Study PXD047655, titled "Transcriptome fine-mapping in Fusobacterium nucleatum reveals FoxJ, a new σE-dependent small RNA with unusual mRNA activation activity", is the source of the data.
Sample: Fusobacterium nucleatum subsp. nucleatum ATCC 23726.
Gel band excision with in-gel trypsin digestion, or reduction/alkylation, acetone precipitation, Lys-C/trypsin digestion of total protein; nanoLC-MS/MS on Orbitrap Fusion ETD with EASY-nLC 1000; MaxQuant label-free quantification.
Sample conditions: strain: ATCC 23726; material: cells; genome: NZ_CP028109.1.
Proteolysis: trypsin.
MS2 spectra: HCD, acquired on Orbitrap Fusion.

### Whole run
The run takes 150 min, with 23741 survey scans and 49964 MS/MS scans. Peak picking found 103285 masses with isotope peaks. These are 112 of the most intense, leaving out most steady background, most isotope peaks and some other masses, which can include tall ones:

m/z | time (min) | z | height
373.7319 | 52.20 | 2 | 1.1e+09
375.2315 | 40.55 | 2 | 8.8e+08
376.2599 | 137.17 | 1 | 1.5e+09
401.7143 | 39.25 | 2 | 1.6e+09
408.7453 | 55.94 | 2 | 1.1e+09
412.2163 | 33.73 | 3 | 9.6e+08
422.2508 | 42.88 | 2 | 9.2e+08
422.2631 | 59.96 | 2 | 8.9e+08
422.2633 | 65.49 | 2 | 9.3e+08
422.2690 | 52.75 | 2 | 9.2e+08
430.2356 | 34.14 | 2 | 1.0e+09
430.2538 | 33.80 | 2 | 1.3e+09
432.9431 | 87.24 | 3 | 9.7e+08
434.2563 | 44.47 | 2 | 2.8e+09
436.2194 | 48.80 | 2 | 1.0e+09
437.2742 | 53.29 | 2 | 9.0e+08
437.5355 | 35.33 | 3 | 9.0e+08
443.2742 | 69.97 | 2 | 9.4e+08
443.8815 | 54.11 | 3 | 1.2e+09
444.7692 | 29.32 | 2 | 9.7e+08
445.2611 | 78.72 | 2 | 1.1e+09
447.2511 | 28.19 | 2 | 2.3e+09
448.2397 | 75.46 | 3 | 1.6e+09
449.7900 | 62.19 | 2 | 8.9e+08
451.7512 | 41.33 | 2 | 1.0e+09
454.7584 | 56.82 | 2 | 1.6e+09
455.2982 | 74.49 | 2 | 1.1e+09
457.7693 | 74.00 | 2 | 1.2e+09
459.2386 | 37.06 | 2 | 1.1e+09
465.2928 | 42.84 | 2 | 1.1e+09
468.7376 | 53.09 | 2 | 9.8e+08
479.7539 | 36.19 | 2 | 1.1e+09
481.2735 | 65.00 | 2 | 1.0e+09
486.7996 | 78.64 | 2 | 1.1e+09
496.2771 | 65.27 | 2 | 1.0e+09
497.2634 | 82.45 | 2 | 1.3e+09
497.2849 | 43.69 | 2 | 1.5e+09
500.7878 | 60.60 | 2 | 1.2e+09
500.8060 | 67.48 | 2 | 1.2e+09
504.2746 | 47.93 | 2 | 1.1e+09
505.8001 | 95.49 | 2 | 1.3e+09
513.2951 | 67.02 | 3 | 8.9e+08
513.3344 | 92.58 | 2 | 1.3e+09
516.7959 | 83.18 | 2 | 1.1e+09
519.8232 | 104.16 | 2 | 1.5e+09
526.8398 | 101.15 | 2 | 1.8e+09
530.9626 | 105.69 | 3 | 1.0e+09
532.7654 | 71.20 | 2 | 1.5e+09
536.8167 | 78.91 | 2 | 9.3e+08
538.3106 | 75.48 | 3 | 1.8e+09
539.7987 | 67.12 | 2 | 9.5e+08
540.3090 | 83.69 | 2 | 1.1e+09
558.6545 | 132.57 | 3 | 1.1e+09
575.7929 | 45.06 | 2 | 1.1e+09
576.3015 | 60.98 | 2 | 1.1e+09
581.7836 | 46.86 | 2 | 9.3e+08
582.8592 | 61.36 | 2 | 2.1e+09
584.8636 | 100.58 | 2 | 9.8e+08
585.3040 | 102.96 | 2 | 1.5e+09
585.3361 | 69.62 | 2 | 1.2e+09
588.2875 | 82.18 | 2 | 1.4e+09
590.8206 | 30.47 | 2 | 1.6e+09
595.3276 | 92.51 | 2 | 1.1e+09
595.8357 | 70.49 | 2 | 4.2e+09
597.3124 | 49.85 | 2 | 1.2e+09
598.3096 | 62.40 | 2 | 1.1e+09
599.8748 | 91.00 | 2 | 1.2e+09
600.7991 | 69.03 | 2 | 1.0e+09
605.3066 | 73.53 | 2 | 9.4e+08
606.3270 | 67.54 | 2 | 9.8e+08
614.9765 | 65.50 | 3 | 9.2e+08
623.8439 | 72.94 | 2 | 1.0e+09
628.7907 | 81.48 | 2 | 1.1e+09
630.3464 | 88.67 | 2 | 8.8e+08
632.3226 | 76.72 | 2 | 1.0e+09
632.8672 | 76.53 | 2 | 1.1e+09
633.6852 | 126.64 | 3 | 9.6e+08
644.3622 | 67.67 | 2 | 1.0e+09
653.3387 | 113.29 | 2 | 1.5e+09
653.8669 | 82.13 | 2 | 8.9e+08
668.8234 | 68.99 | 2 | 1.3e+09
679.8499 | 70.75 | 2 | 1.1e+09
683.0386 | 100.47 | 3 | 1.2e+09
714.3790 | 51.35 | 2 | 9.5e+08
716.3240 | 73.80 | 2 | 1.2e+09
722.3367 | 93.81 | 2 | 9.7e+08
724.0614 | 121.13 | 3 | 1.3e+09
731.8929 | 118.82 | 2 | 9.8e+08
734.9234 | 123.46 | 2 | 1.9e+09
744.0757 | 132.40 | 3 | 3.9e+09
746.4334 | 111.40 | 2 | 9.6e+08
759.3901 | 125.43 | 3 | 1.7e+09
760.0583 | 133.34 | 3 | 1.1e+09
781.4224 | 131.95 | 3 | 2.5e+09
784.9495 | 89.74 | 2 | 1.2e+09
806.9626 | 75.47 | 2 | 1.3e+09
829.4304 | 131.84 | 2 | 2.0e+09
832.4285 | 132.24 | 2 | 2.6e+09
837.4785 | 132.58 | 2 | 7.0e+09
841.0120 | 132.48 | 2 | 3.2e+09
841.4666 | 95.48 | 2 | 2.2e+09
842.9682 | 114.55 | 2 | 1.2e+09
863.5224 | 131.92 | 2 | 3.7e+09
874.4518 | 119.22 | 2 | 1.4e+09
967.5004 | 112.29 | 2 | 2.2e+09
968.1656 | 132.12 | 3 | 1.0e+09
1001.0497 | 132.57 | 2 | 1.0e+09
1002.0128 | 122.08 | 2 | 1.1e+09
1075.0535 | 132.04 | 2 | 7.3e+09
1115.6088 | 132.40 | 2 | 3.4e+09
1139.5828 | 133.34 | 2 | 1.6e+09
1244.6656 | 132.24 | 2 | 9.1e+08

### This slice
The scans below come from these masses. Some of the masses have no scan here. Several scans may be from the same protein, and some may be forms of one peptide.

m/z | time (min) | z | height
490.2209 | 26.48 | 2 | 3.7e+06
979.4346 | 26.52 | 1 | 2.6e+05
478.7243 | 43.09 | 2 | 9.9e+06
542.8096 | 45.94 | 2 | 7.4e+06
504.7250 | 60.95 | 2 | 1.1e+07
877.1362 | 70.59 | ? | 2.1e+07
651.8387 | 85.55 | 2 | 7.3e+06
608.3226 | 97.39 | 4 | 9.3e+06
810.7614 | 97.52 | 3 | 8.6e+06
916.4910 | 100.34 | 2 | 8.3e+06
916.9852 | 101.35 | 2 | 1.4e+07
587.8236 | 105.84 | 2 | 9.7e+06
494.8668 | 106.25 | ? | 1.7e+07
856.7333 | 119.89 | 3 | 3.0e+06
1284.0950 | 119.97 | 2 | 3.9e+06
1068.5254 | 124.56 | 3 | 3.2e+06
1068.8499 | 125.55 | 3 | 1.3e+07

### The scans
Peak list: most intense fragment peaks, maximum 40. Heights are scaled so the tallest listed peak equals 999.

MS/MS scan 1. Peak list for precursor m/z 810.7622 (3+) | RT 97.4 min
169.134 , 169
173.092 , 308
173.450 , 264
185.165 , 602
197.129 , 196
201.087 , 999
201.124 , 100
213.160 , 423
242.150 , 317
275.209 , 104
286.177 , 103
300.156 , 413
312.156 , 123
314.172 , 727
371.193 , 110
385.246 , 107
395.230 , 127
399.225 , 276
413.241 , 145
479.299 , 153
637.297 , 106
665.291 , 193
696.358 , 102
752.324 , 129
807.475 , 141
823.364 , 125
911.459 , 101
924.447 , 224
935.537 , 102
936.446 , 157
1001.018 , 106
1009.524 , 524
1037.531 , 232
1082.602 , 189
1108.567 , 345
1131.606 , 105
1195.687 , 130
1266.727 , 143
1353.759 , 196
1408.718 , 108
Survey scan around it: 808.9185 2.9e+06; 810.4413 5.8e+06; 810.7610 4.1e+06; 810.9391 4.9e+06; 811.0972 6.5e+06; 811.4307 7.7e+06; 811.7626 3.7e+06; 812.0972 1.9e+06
Interpretation: AEIVPVDSEHSALFQSLQGFKK [0.99]
Protein: 1-deoxy-D-xylulose 5-phosphate reductoisomerase (dxr, Q8R622)
Annotated peaks: 201.087 b2, 314.172 b3, 185.165 internal IV-28, 1009.524 y18^2, 213.160 internal IV, 242.150 internal LQ, 173.092 a2, 197.129 internal VP, 1353.759 y12, 665.291 internal PVDSEH, 1082.602 y9, 169.134 internal VP-28, 479.299 y4, 413.241 b4, 1266.727 y11, 807.475 y7, 1195.687 y10, 395.230 b4-18, 312.156 internal PVD, 385.246 a4, 1001.018 y18-17^2, 275.209 y2, 286.177 a3, 935.537 y8, 911.459 y16^2, 201.124 internal SL

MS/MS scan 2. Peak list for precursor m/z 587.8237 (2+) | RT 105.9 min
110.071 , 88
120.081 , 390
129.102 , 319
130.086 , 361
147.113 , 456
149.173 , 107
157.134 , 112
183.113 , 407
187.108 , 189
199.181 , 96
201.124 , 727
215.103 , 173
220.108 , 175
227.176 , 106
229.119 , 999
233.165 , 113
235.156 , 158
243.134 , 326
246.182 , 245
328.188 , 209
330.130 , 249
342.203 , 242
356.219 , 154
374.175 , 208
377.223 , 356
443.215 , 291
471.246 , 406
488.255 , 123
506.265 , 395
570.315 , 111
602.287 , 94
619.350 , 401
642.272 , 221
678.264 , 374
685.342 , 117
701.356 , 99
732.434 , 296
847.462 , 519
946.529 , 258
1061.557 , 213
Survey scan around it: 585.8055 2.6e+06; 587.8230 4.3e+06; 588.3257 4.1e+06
Interpretation: LDVDIIEMVK [0.99]
Protein: Galactokinase (galK, Q8RHD0)
Annotated peaks: 229.119 b2, 201.124 a2, 847.462 y7, 147.113 y1, 471.246 internal DIIE, 619.350 y5, 506.265 y4, 130.086 y1-17, 377.223 y3, 243.134 internal IE, 129.102 y1-18, 732.434 y6, 443.215 b4, 946.529 y8, 330.130 internal DVD, 246.182 y2, 342.203 internal DII, 1061.557 y9, 328.188 b3, 374.175 internal IEM, 187.108 internal DV-28, 215.103 internal DV, 356.219 internal IIE, 488.255 y4-18, 227.176 internal II, 199.181 internal II-28

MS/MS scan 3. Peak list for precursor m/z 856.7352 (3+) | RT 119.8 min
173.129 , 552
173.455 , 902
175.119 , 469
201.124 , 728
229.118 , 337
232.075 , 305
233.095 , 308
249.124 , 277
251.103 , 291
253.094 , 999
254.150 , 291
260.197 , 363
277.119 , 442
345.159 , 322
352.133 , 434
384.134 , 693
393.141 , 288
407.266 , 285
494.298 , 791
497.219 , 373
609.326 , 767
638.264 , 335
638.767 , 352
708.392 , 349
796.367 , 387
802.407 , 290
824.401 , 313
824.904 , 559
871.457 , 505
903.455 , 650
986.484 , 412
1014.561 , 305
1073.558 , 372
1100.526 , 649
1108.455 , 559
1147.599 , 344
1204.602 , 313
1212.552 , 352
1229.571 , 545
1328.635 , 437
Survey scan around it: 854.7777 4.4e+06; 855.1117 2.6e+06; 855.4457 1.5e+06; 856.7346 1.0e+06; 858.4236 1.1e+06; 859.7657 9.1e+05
Interpretation: MTGAGFGGC[Carbamidomethyl]TVSIVENDYVDSFIK isolated at M+1 [0.90]
Protein: Galactokinase (galK, Q8RHD0)
Annotated peaks: 494.298 y4, 609.326 y5, 1100.526 y9, 1108.455 b12-18, 1229.571 y10, 871.457 y7, 1328.635 y11, 986.484 y8, 260.197 y2, 1212.552 y10-17, 708.392 y6, 233.095 b2, 393.141 internal NDY, 407.266 y3

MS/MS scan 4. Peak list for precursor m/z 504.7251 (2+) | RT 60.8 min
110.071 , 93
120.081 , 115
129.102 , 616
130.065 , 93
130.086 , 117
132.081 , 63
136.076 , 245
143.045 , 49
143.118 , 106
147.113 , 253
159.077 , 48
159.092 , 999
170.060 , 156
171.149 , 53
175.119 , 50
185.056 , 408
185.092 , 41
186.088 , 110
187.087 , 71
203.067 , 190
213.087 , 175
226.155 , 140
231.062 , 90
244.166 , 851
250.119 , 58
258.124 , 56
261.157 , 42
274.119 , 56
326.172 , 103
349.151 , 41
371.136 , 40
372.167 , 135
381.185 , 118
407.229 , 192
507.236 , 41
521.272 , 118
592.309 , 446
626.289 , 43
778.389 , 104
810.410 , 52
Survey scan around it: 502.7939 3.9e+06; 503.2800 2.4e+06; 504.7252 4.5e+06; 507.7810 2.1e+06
Interpretation: DDWANYPK [0.99]
Protein: Galactokinase (galK, Q8RHD0)
Annotated peaks: 159.092 imm(W), 244.166 y2, 129.102 y1-18, 592.309 y5, 147.113 y1, 136.076 imm(Y), 407.229 y3, 203.067 a2, 226.155 y2-18, 372.167 internal WAN, 521.272 y4, 381.185 y6-17^2, 130.086 y1-17, 186.088 internal AN, 778.389 y6, 231.062 b2, 258.124 internal WA, 349.151 internal ANY

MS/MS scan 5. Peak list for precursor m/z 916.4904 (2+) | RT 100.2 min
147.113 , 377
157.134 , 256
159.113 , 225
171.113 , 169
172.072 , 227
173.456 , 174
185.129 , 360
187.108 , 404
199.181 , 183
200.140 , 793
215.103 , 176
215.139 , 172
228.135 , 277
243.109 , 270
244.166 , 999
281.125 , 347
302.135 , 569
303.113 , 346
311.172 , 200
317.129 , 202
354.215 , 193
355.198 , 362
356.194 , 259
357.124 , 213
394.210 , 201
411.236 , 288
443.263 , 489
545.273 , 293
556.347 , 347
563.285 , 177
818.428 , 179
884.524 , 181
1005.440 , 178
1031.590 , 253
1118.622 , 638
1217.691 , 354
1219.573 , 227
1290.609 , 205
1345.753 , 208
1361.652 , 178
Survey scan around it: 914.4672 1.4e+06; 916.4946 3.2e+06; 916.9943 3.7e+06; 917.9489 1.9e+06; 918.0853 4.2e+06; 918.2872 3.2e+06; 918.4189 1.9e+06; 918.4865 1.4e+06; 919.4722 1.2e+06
Interpretation: IANGMQVSFNTLIAQPK [0.99]
Protein: DNA-binding helix-turn-helix protein (HMPREF0397_0580, D5RBJ5)
Annotated peaks: 244.166 y2, 200.140 internal QV-28, 1118.622 y10, 443.263 y4, 187.108 internal VS, 147.113 y1, 355.198 y3-17, 185.129 b2, 1217.691 y11, 556.347 y5, 303.113 internal NGM, 228.135 internal QV, 243.109 internal ANG, 356.194 b4, 157.134 a2, 1031.590 y9, 172.072 internal NG, 159.113 internal VS-28, 1345.753 y12, 317.129 internal GMQ, 354.215 y3-18, 884.524 y8, 215.139 internal TL

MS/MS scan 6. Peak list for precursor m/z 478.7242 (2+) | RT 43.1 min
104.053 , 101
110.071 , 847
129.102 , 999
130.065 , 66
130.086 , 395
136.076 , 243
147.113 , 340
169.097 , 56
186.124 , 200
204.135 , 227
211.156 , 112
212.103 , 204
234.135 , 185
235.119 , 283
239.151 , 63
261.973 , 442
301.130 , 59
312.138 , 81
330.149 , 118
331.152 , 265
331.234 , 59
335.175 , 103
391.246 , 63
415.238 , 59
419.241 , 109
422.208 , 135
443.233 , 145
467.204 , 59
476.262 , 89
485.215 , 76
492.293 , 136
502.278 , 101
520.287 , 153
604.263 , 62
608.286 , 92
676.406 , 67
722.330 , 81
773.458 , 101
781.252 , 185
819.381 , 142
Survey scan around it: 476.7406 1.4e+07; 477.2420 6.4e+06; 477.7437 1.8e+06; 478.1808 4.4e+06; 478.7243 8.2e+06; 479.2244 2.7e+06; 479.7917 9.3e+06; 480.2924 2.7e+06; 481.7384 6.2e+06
Interpretation: HPNWSMGK [0.99]
Protein: 1-deoxy-D-xylulose 5-phosphate reductoisomerase (dxr, Q8R622)
Annotated peaks: 129.102 y1-18, 110.071 imm(H), 130.086 y1-17, 147.113 y1, 235.119 b2, 331.152 b3-18, 204.135 y2, 212.103 internal PN, 186.124 y2-18, 819.381 y7, 422.208 y4, 335.175 y3, 104.053 imm(M), 608.286 y5, 722.330 y6, 485.215 internal PNWS, 604.263 b5-18, 301.130 internal NW

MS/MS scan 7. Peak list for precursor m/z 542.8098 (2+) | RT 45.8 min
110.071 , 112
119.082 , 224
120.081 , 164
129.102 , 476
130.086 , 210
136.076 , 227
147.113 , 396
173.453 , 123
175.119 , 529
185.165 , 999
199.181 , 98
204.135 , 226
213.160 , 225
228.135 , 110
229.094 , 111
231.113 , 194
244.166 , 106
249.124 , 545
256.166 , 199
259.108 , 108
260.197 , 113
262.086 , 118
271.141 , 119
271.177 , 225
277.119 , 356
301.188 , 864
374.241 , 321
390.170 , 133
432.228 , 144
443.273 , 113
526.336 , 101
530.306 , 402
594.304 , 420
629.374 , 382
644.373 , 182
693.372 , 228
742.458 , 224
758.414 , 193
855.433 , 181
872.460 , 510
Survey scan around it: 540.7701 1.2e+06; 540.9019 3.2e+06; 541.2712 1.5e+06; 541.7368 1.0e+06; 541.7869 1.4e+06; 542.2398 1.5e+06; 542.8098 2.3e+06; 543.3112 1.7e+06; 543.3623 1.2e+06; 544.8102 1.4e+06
Interpretation: VLNNNGVNIK [0.99]
Protein: a variant or close relative of Galactokinase (galK, Q8RHD0)
Annotated peaks: 185.165 a2, 872.460 y8, 129.102 y1-18, 594.304 b6-18, 147.113 y1, 374.241 y3, 693.372 b7-18, 213.160 b2, 130.086 y1-17, 758.414 y7, 644.373 y6, 855.433 y8-17, 271.141 internal NGV, 260.197 y2

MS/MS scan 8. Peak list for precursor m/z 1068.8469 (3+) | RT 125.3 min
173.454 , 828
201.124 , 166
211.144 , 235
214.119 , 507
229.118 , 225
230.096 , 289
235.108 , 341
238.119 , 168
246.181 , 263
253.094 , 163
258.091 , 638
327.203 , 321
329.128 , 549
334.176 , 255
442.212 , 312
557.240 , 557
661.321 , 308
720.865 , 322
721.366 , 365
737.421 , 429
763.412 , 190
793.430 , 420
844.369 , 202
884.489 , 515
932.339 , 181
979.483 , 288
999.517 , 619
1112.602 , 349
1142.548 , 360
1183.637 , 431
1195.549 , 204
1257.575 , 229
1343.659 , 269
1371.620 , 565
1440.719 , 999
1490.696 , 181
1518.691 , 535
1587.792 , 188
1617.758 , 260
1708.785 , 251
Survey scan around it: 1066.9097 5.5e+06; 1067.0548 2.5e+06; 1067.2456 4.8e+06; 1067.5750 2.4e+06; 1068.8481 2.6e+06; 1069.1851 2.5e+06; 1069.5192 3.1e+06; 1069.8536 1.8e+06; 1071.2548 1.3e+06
Interpretation: VNLIGEHTDYN[Deamidated]GGFVFPC[Carbamidomethyl]ALDFGTYAVVK [0.98]
Protein: Galactokinase (galK, Q8RHD0)
Annotated peaks: 1440.719 y13, 258.091 internal PC[Carbamidomethyl], 999.517 y9, 1371.620 b13, 557.240 internal PC[Carbamidomethyl]ALD, 329.128 internal PC[Carbamidomethyl]A, 1518.691 b14, 884.489 y8, 214.119 b2, 1183.637 y11, 737.421 y7, 721.366 y13^2+i, 1142.548 b10, 1112.602 y10, 235.108 internal YA, 720.865 y13^2, 327.203 b3, 442.212 internal PC[Carbamidomethyl]AL, 230.096 internal PC[Carbamidomethyl]-28, 979.483 b9, 1343.659 y12, 246.181 y2, 1617.758 b15, 334.176 internal YAV, 1257.575 b11, 229.118 internal LD, 763.412 b7, 1587.792 y14, 1490.696 a14, 201.124 internal LD-28

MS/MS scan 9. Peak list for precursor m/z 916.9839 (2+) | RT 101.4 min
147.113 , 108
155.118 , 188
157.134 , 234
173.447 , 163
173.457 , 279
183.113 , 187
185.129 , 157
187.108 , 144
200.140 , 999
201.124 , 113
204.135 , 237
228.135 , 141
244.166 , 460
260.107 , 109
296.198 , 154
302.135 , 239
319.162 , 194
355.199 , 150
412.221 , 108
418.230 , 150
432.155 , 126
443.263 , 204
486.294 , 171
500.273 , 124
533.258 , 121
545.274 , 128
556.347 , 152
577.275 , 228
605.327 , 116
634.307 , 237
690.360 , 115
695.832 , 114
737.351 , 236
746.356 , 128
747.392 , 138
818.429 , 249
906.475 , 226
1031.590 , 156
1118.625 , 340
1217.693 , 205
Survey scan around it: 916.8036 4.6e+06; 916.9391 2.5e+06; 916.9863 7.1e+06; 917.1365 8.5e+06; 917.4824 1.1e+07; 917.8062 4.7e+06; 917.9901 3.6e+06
Relative to scan 5, this peptide measures about 0.99 Da heavier. Shared peaks include scan 5's b2, y1, y2, y4, y5, y9, y10 and y11.
Interpretation: IAN[Deamidated]GMQVSFNTLIAQPK [0.95]
Protein: DNA-binding helix-turn-helix protein (HMPREF0397_0580, D5RBJ5)
Annotated peaks: 244.166 y2, 1118.625 y10, 157.134 a2, 1217.693 y11, 443.263 y4, 185.129 b2, 1031.590 y9, 556.347 y5, 355.199 y3-17, 432.155 internal N[Deamidated]GMQ, 147.113 y1

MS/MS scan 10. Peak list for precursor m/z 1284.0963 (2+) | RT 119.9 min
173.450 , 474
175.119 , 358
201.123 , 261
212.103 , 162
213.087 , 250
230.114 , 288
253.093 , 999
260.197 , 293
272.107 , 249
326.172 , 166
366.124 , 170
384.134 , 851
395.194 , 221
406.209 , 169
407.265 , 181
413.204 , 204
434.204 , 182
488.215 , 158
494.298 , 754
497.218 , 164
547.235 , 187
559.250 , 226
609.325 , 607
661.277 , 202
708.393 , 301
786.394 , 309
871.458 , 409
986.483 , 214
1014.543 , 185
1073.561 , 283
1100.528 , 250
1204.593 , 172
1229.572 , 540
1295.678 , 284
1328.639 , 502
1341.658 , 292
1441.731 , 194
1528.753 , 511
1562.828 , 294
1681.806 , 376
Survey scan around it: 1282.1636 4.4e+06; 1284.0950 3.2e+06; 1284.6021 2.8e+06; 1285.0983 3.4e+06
Interpretation: MTGAGFGGC[Carbamidomethyl]TVSIVENDYVDSFIK [0.99]
Protein: Galactokinase (galK, Q8RHD0)
Annotated peaks: 494.298 y4, 609.325 y5, 1229.572 y10, 1528.753 y13, 1328.639 y11, 871.458 y7, 708.393 y6, 260.197 y2, 230.114 internal TGA, 201.123 internal TV, 1100.528 y9, 272.107 b3-18, 986.483 y8, 661.277 b8-18, 1441.731 y12, 547.235 b6-18, 407.265 y3, 212.103 internal TGA-18

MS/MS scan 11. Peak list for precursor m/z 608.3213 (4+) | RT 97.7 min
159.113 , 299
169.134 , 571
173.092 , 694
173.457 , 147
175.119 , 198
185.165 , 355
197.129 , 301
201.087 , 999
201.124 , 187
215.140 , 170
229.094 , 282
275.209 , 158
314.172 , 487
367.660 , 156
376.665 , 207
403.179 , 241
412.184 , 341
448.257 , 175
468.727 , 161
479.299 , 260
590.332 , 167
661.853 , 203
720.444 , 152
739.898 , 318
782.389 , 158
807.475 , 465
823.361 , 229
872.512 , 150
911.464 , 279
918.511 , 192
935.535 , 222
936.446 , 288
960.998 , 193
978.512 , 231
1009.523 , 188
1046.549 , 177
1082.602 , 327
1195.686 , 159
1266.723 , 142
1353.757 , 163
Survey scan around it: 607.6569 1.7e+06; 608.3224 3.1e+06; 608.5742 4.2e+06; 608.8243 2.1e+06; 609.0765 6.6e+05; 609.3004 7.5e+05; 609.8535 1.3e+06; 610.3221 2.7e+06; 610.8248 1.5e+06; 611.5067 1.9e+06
Same neutral mass as scan 1, in a different charge state and at about the same time. The peaks in common include scan 1's y7, y8, y9, y10, y11, y12, y16^2 and y18^2.
Interpretation: AEIVPVDSEHSALFQSLQGFKK [0.99]
Protein: 1-deoxy-D-xylulose 5-phosphate reductoisomerase (dxr, Q8R622)
Annotated peaks: 201.087 b2, 173.092 a2, 169.134 internal VP-28, 314.172 b3, 807.475 y7, 1082.602 y9, 197.129 internal VP, 911.464 y16^2, 479.299 y4, 935.535 y8, 960.998 y17^2, 918.511 y8-17, 1009.523 y18^2, 201.124 internal SL, 590.332 y5-17, 1353.757 y12, 1195.686 y10, 275.209 y2, 720.444 y6, 1266.723 y11

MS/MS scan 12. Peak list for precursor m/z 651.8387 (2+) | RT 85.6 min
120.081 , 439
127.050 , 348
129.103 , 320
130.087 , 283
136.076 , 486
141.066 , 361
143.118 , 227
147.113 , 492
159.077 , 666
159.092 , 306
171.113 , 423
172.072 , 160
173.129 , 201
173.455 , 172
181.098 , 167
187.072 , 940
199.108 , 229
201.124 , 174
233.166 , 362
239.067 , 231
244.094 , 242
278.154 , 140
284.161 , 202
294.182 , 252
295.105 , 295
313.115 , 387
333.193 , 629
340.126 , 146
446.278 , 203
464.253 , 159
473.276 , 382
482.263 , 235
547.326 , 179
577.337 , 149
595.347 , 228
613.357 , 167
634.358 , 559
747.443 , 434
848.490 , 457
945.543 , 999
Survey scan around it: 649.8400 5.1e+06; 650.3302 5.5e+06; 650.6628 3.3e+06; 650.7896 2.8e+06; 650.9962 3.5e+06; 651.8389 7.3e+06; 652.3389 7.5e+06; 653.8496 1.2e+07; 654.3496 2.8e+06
Interpretation: GEGNPTLSTLWK [0.99]
Protein: DNA-binding helix-turn-helix protein (HMPREF0397_0580, D5RBJ5)
Annotated peaks: 945.543 y8, 187.072 b2, 159.077 a2, 333.193 y2, 634.358 y5, 147.113 y1, 848.490 y7, 747.443 y6, 171.113 internal PT-28, 473.276 y8^2, 129.103 y1-18, 159.092 imm(W), 130.087 y1-17, 244.094 b3, 199.108 internal PT, 446.278 y3, 173.129 internal LS-28, 547.326 y4, 201.124 internal LS, 181.098 internal PT-18, 613.357 internal PTLSTL, 172.072 internal GN, 340.126 b4-18

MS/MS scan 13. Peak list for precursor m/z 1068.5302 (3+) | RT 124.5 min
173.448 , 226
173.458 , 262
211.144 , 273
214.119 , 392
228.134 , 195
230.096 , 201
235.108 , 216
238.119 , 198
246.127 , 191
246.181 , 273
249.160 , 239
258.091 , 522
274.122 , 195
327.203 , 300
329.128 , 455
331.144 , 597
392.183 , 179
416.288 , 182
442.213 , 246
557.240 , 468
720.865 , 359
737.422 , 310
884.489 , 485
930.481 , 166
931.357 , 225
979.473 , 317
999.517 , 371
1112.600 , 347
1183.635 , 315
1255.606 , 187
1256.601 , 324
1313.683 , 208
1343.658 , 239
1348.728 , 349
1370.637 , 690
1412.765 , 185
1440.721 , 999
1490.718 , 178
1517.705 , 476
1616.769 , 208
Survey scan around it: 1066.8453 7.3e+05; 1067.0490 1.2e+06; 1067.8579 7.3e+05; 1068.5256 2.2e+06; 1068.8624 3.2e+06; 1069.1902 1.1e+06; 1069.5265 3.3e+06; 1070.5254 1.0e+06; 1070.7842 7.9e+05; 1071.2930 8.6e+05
Compared with scan 8, this peptide measures about 0.95 Da lighter. Recurring here: scan 8's y7, y8, y9, y10, y11, y12, y13 and y13^2. Moved by the same mass: that scan's b11 to 1256.601.
Interpretation: VNLIGEHTDYNGGFVFPC[Carbamidomethyl]ALDFGTYAVVK [0.90]
Protein: Galactokinase (galK, Q8RHD0)
Annotated peaks: 1440.721 y13, 1370.637 b13, 258.091 internal PC[Carbamidomethyl], 884.489 y8, 1517.705 b14, 557.240 internal PC[Carbamidomethyl]ALD, 329.128 internal PC[Carbamidomethyl]A, 214.119 b2, 999.517 y9, 720.865 y13^2, 1112.600 y10, 1256.601 b11, 1183.635 y11, 737.422 y7, 327.203 b3, 246.181 y2, 442.213 internal PC[Carbamidomethyl]AL, 1343.658 y12, 235.108 internal YA, 1616.769 b15, 230.096 internal PC[Carbamidomethyl]-28, 228.134 internal NL, 416.288 y4

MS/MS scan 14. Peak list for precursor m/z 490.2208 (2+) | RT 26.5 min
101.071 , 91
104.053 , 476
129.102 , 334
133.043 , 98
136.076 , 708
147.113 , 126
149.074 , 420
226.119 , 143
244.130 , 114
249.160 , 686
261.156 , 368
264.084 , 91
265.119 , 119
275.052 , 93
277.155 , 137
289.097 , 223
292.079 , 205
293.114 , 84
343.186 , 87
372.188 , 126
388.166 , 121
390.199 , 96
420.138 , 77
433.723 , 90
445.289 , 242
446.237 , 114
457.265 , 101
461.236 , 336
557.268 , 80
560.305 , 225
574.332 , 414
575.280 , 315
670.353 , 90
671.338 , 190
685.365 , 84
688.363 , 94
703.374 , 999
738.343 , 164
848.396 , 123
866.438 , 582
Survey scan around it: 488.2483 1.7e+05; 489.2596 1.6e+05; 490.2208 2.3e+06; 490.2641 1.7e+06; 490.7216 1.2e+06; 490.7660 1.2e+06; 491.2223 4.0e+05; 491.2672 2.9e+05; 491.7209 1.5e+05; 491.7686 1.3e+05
Interpretation: MC[Carbamidomethyl]QVAENK [0.99]
Protein: Galactokinase (galK, Q8RHD0)
Annotated peaks: 104.053 imm(M), 261.156 y2, 461.236 y4, 129.102 y1-18, 560.305 y5, 292.079 b2, 671.338 y6-17, 372.188 y3-18, 147.113 y1, 848.396 y7, 388.166 internal C[Carbamidomethyl]QV, 244.130 y2-17, 133.043 imm(C(cam)), 390.199 y3, 688.363 y6, 101.071 imm(Q), 264.084 a2, 670.353 y6-18, 420.138 b3

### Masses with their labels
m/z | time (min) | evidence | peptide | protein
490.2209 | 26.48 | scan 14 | MC[Carbamidomethyl]QVAENK | galK
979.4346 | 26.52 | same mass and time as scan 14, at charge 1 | MC[Carbamidomethyl]QVAENK | galK
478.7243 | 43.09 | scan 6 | HPNWSMGK | dxr
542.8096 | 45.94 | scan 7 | VLNNNGVNIK | a variant or close relative of galK
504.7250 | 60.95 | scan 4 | DDWANYPK | galK
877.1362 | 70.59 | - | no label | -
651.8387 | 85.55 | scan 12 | GEGNPTLSTLWK | DNA-binding helix-turn-helix protein (D5RBJ5)
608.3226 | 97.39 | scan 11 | AEIVPVDSEHSALFQSLQGFKK | dxr
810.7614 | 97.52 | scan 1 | AEIVPVDSEHSALFQSLQGFKK | dxr
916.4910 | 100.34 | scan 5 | IANGMQVSFNTLIAQPK | DNA-binding helix-turn-helix protein (D5RBJ5)
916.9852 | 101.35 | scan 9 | IAN[Deamidated]GMQVSFNTLIAQPK | DNA-binding helix-turn-helix protein (D5RBJ5)
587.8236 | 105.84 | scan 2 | LDVDIIEMVK | galK
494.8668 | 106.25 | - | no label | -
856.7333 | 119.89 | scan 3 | MTGAGFGGC[Carbamidomethyl]TVSIVENDYVDSFIK isolated at M+1 | galK
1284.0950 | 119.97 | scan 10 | MTGAGFGGC[Carbamidomethyl]TVSIVENDYVDSFIK | galK
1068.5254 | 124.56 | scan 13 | VNLIGEHTDYNGGFVFPC[Carbamidomethyl]ALDFGTYAVVK | galK
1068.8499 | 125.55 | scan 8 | VNLIGEHTDYN[Deamidated]GGFVFPC[Carbamidomethyl]ALDFGTYAVVK | galK

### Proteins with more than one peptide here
- Scans 1, 6 and 11: 2 peptides of 1-deoxy-D-xylulose 5-phosphate reductoisomerase (dxr, Q8R622). These scans cover residues 142-163 and 197-204 of its 387 residues.
- Scans 2, 3, 4, 7, 8, 10, 13 and 14: 6 peptides of Galactokinase (galK, Q8RHD0) or of its close relatives.
- Scans 5, 9 and 12: 2 peptides of DNA-binding helix-turn-helix protein (HMPREF0397_0580, D5RBJ5). These scans cover residues 70-98 of its 209 residues.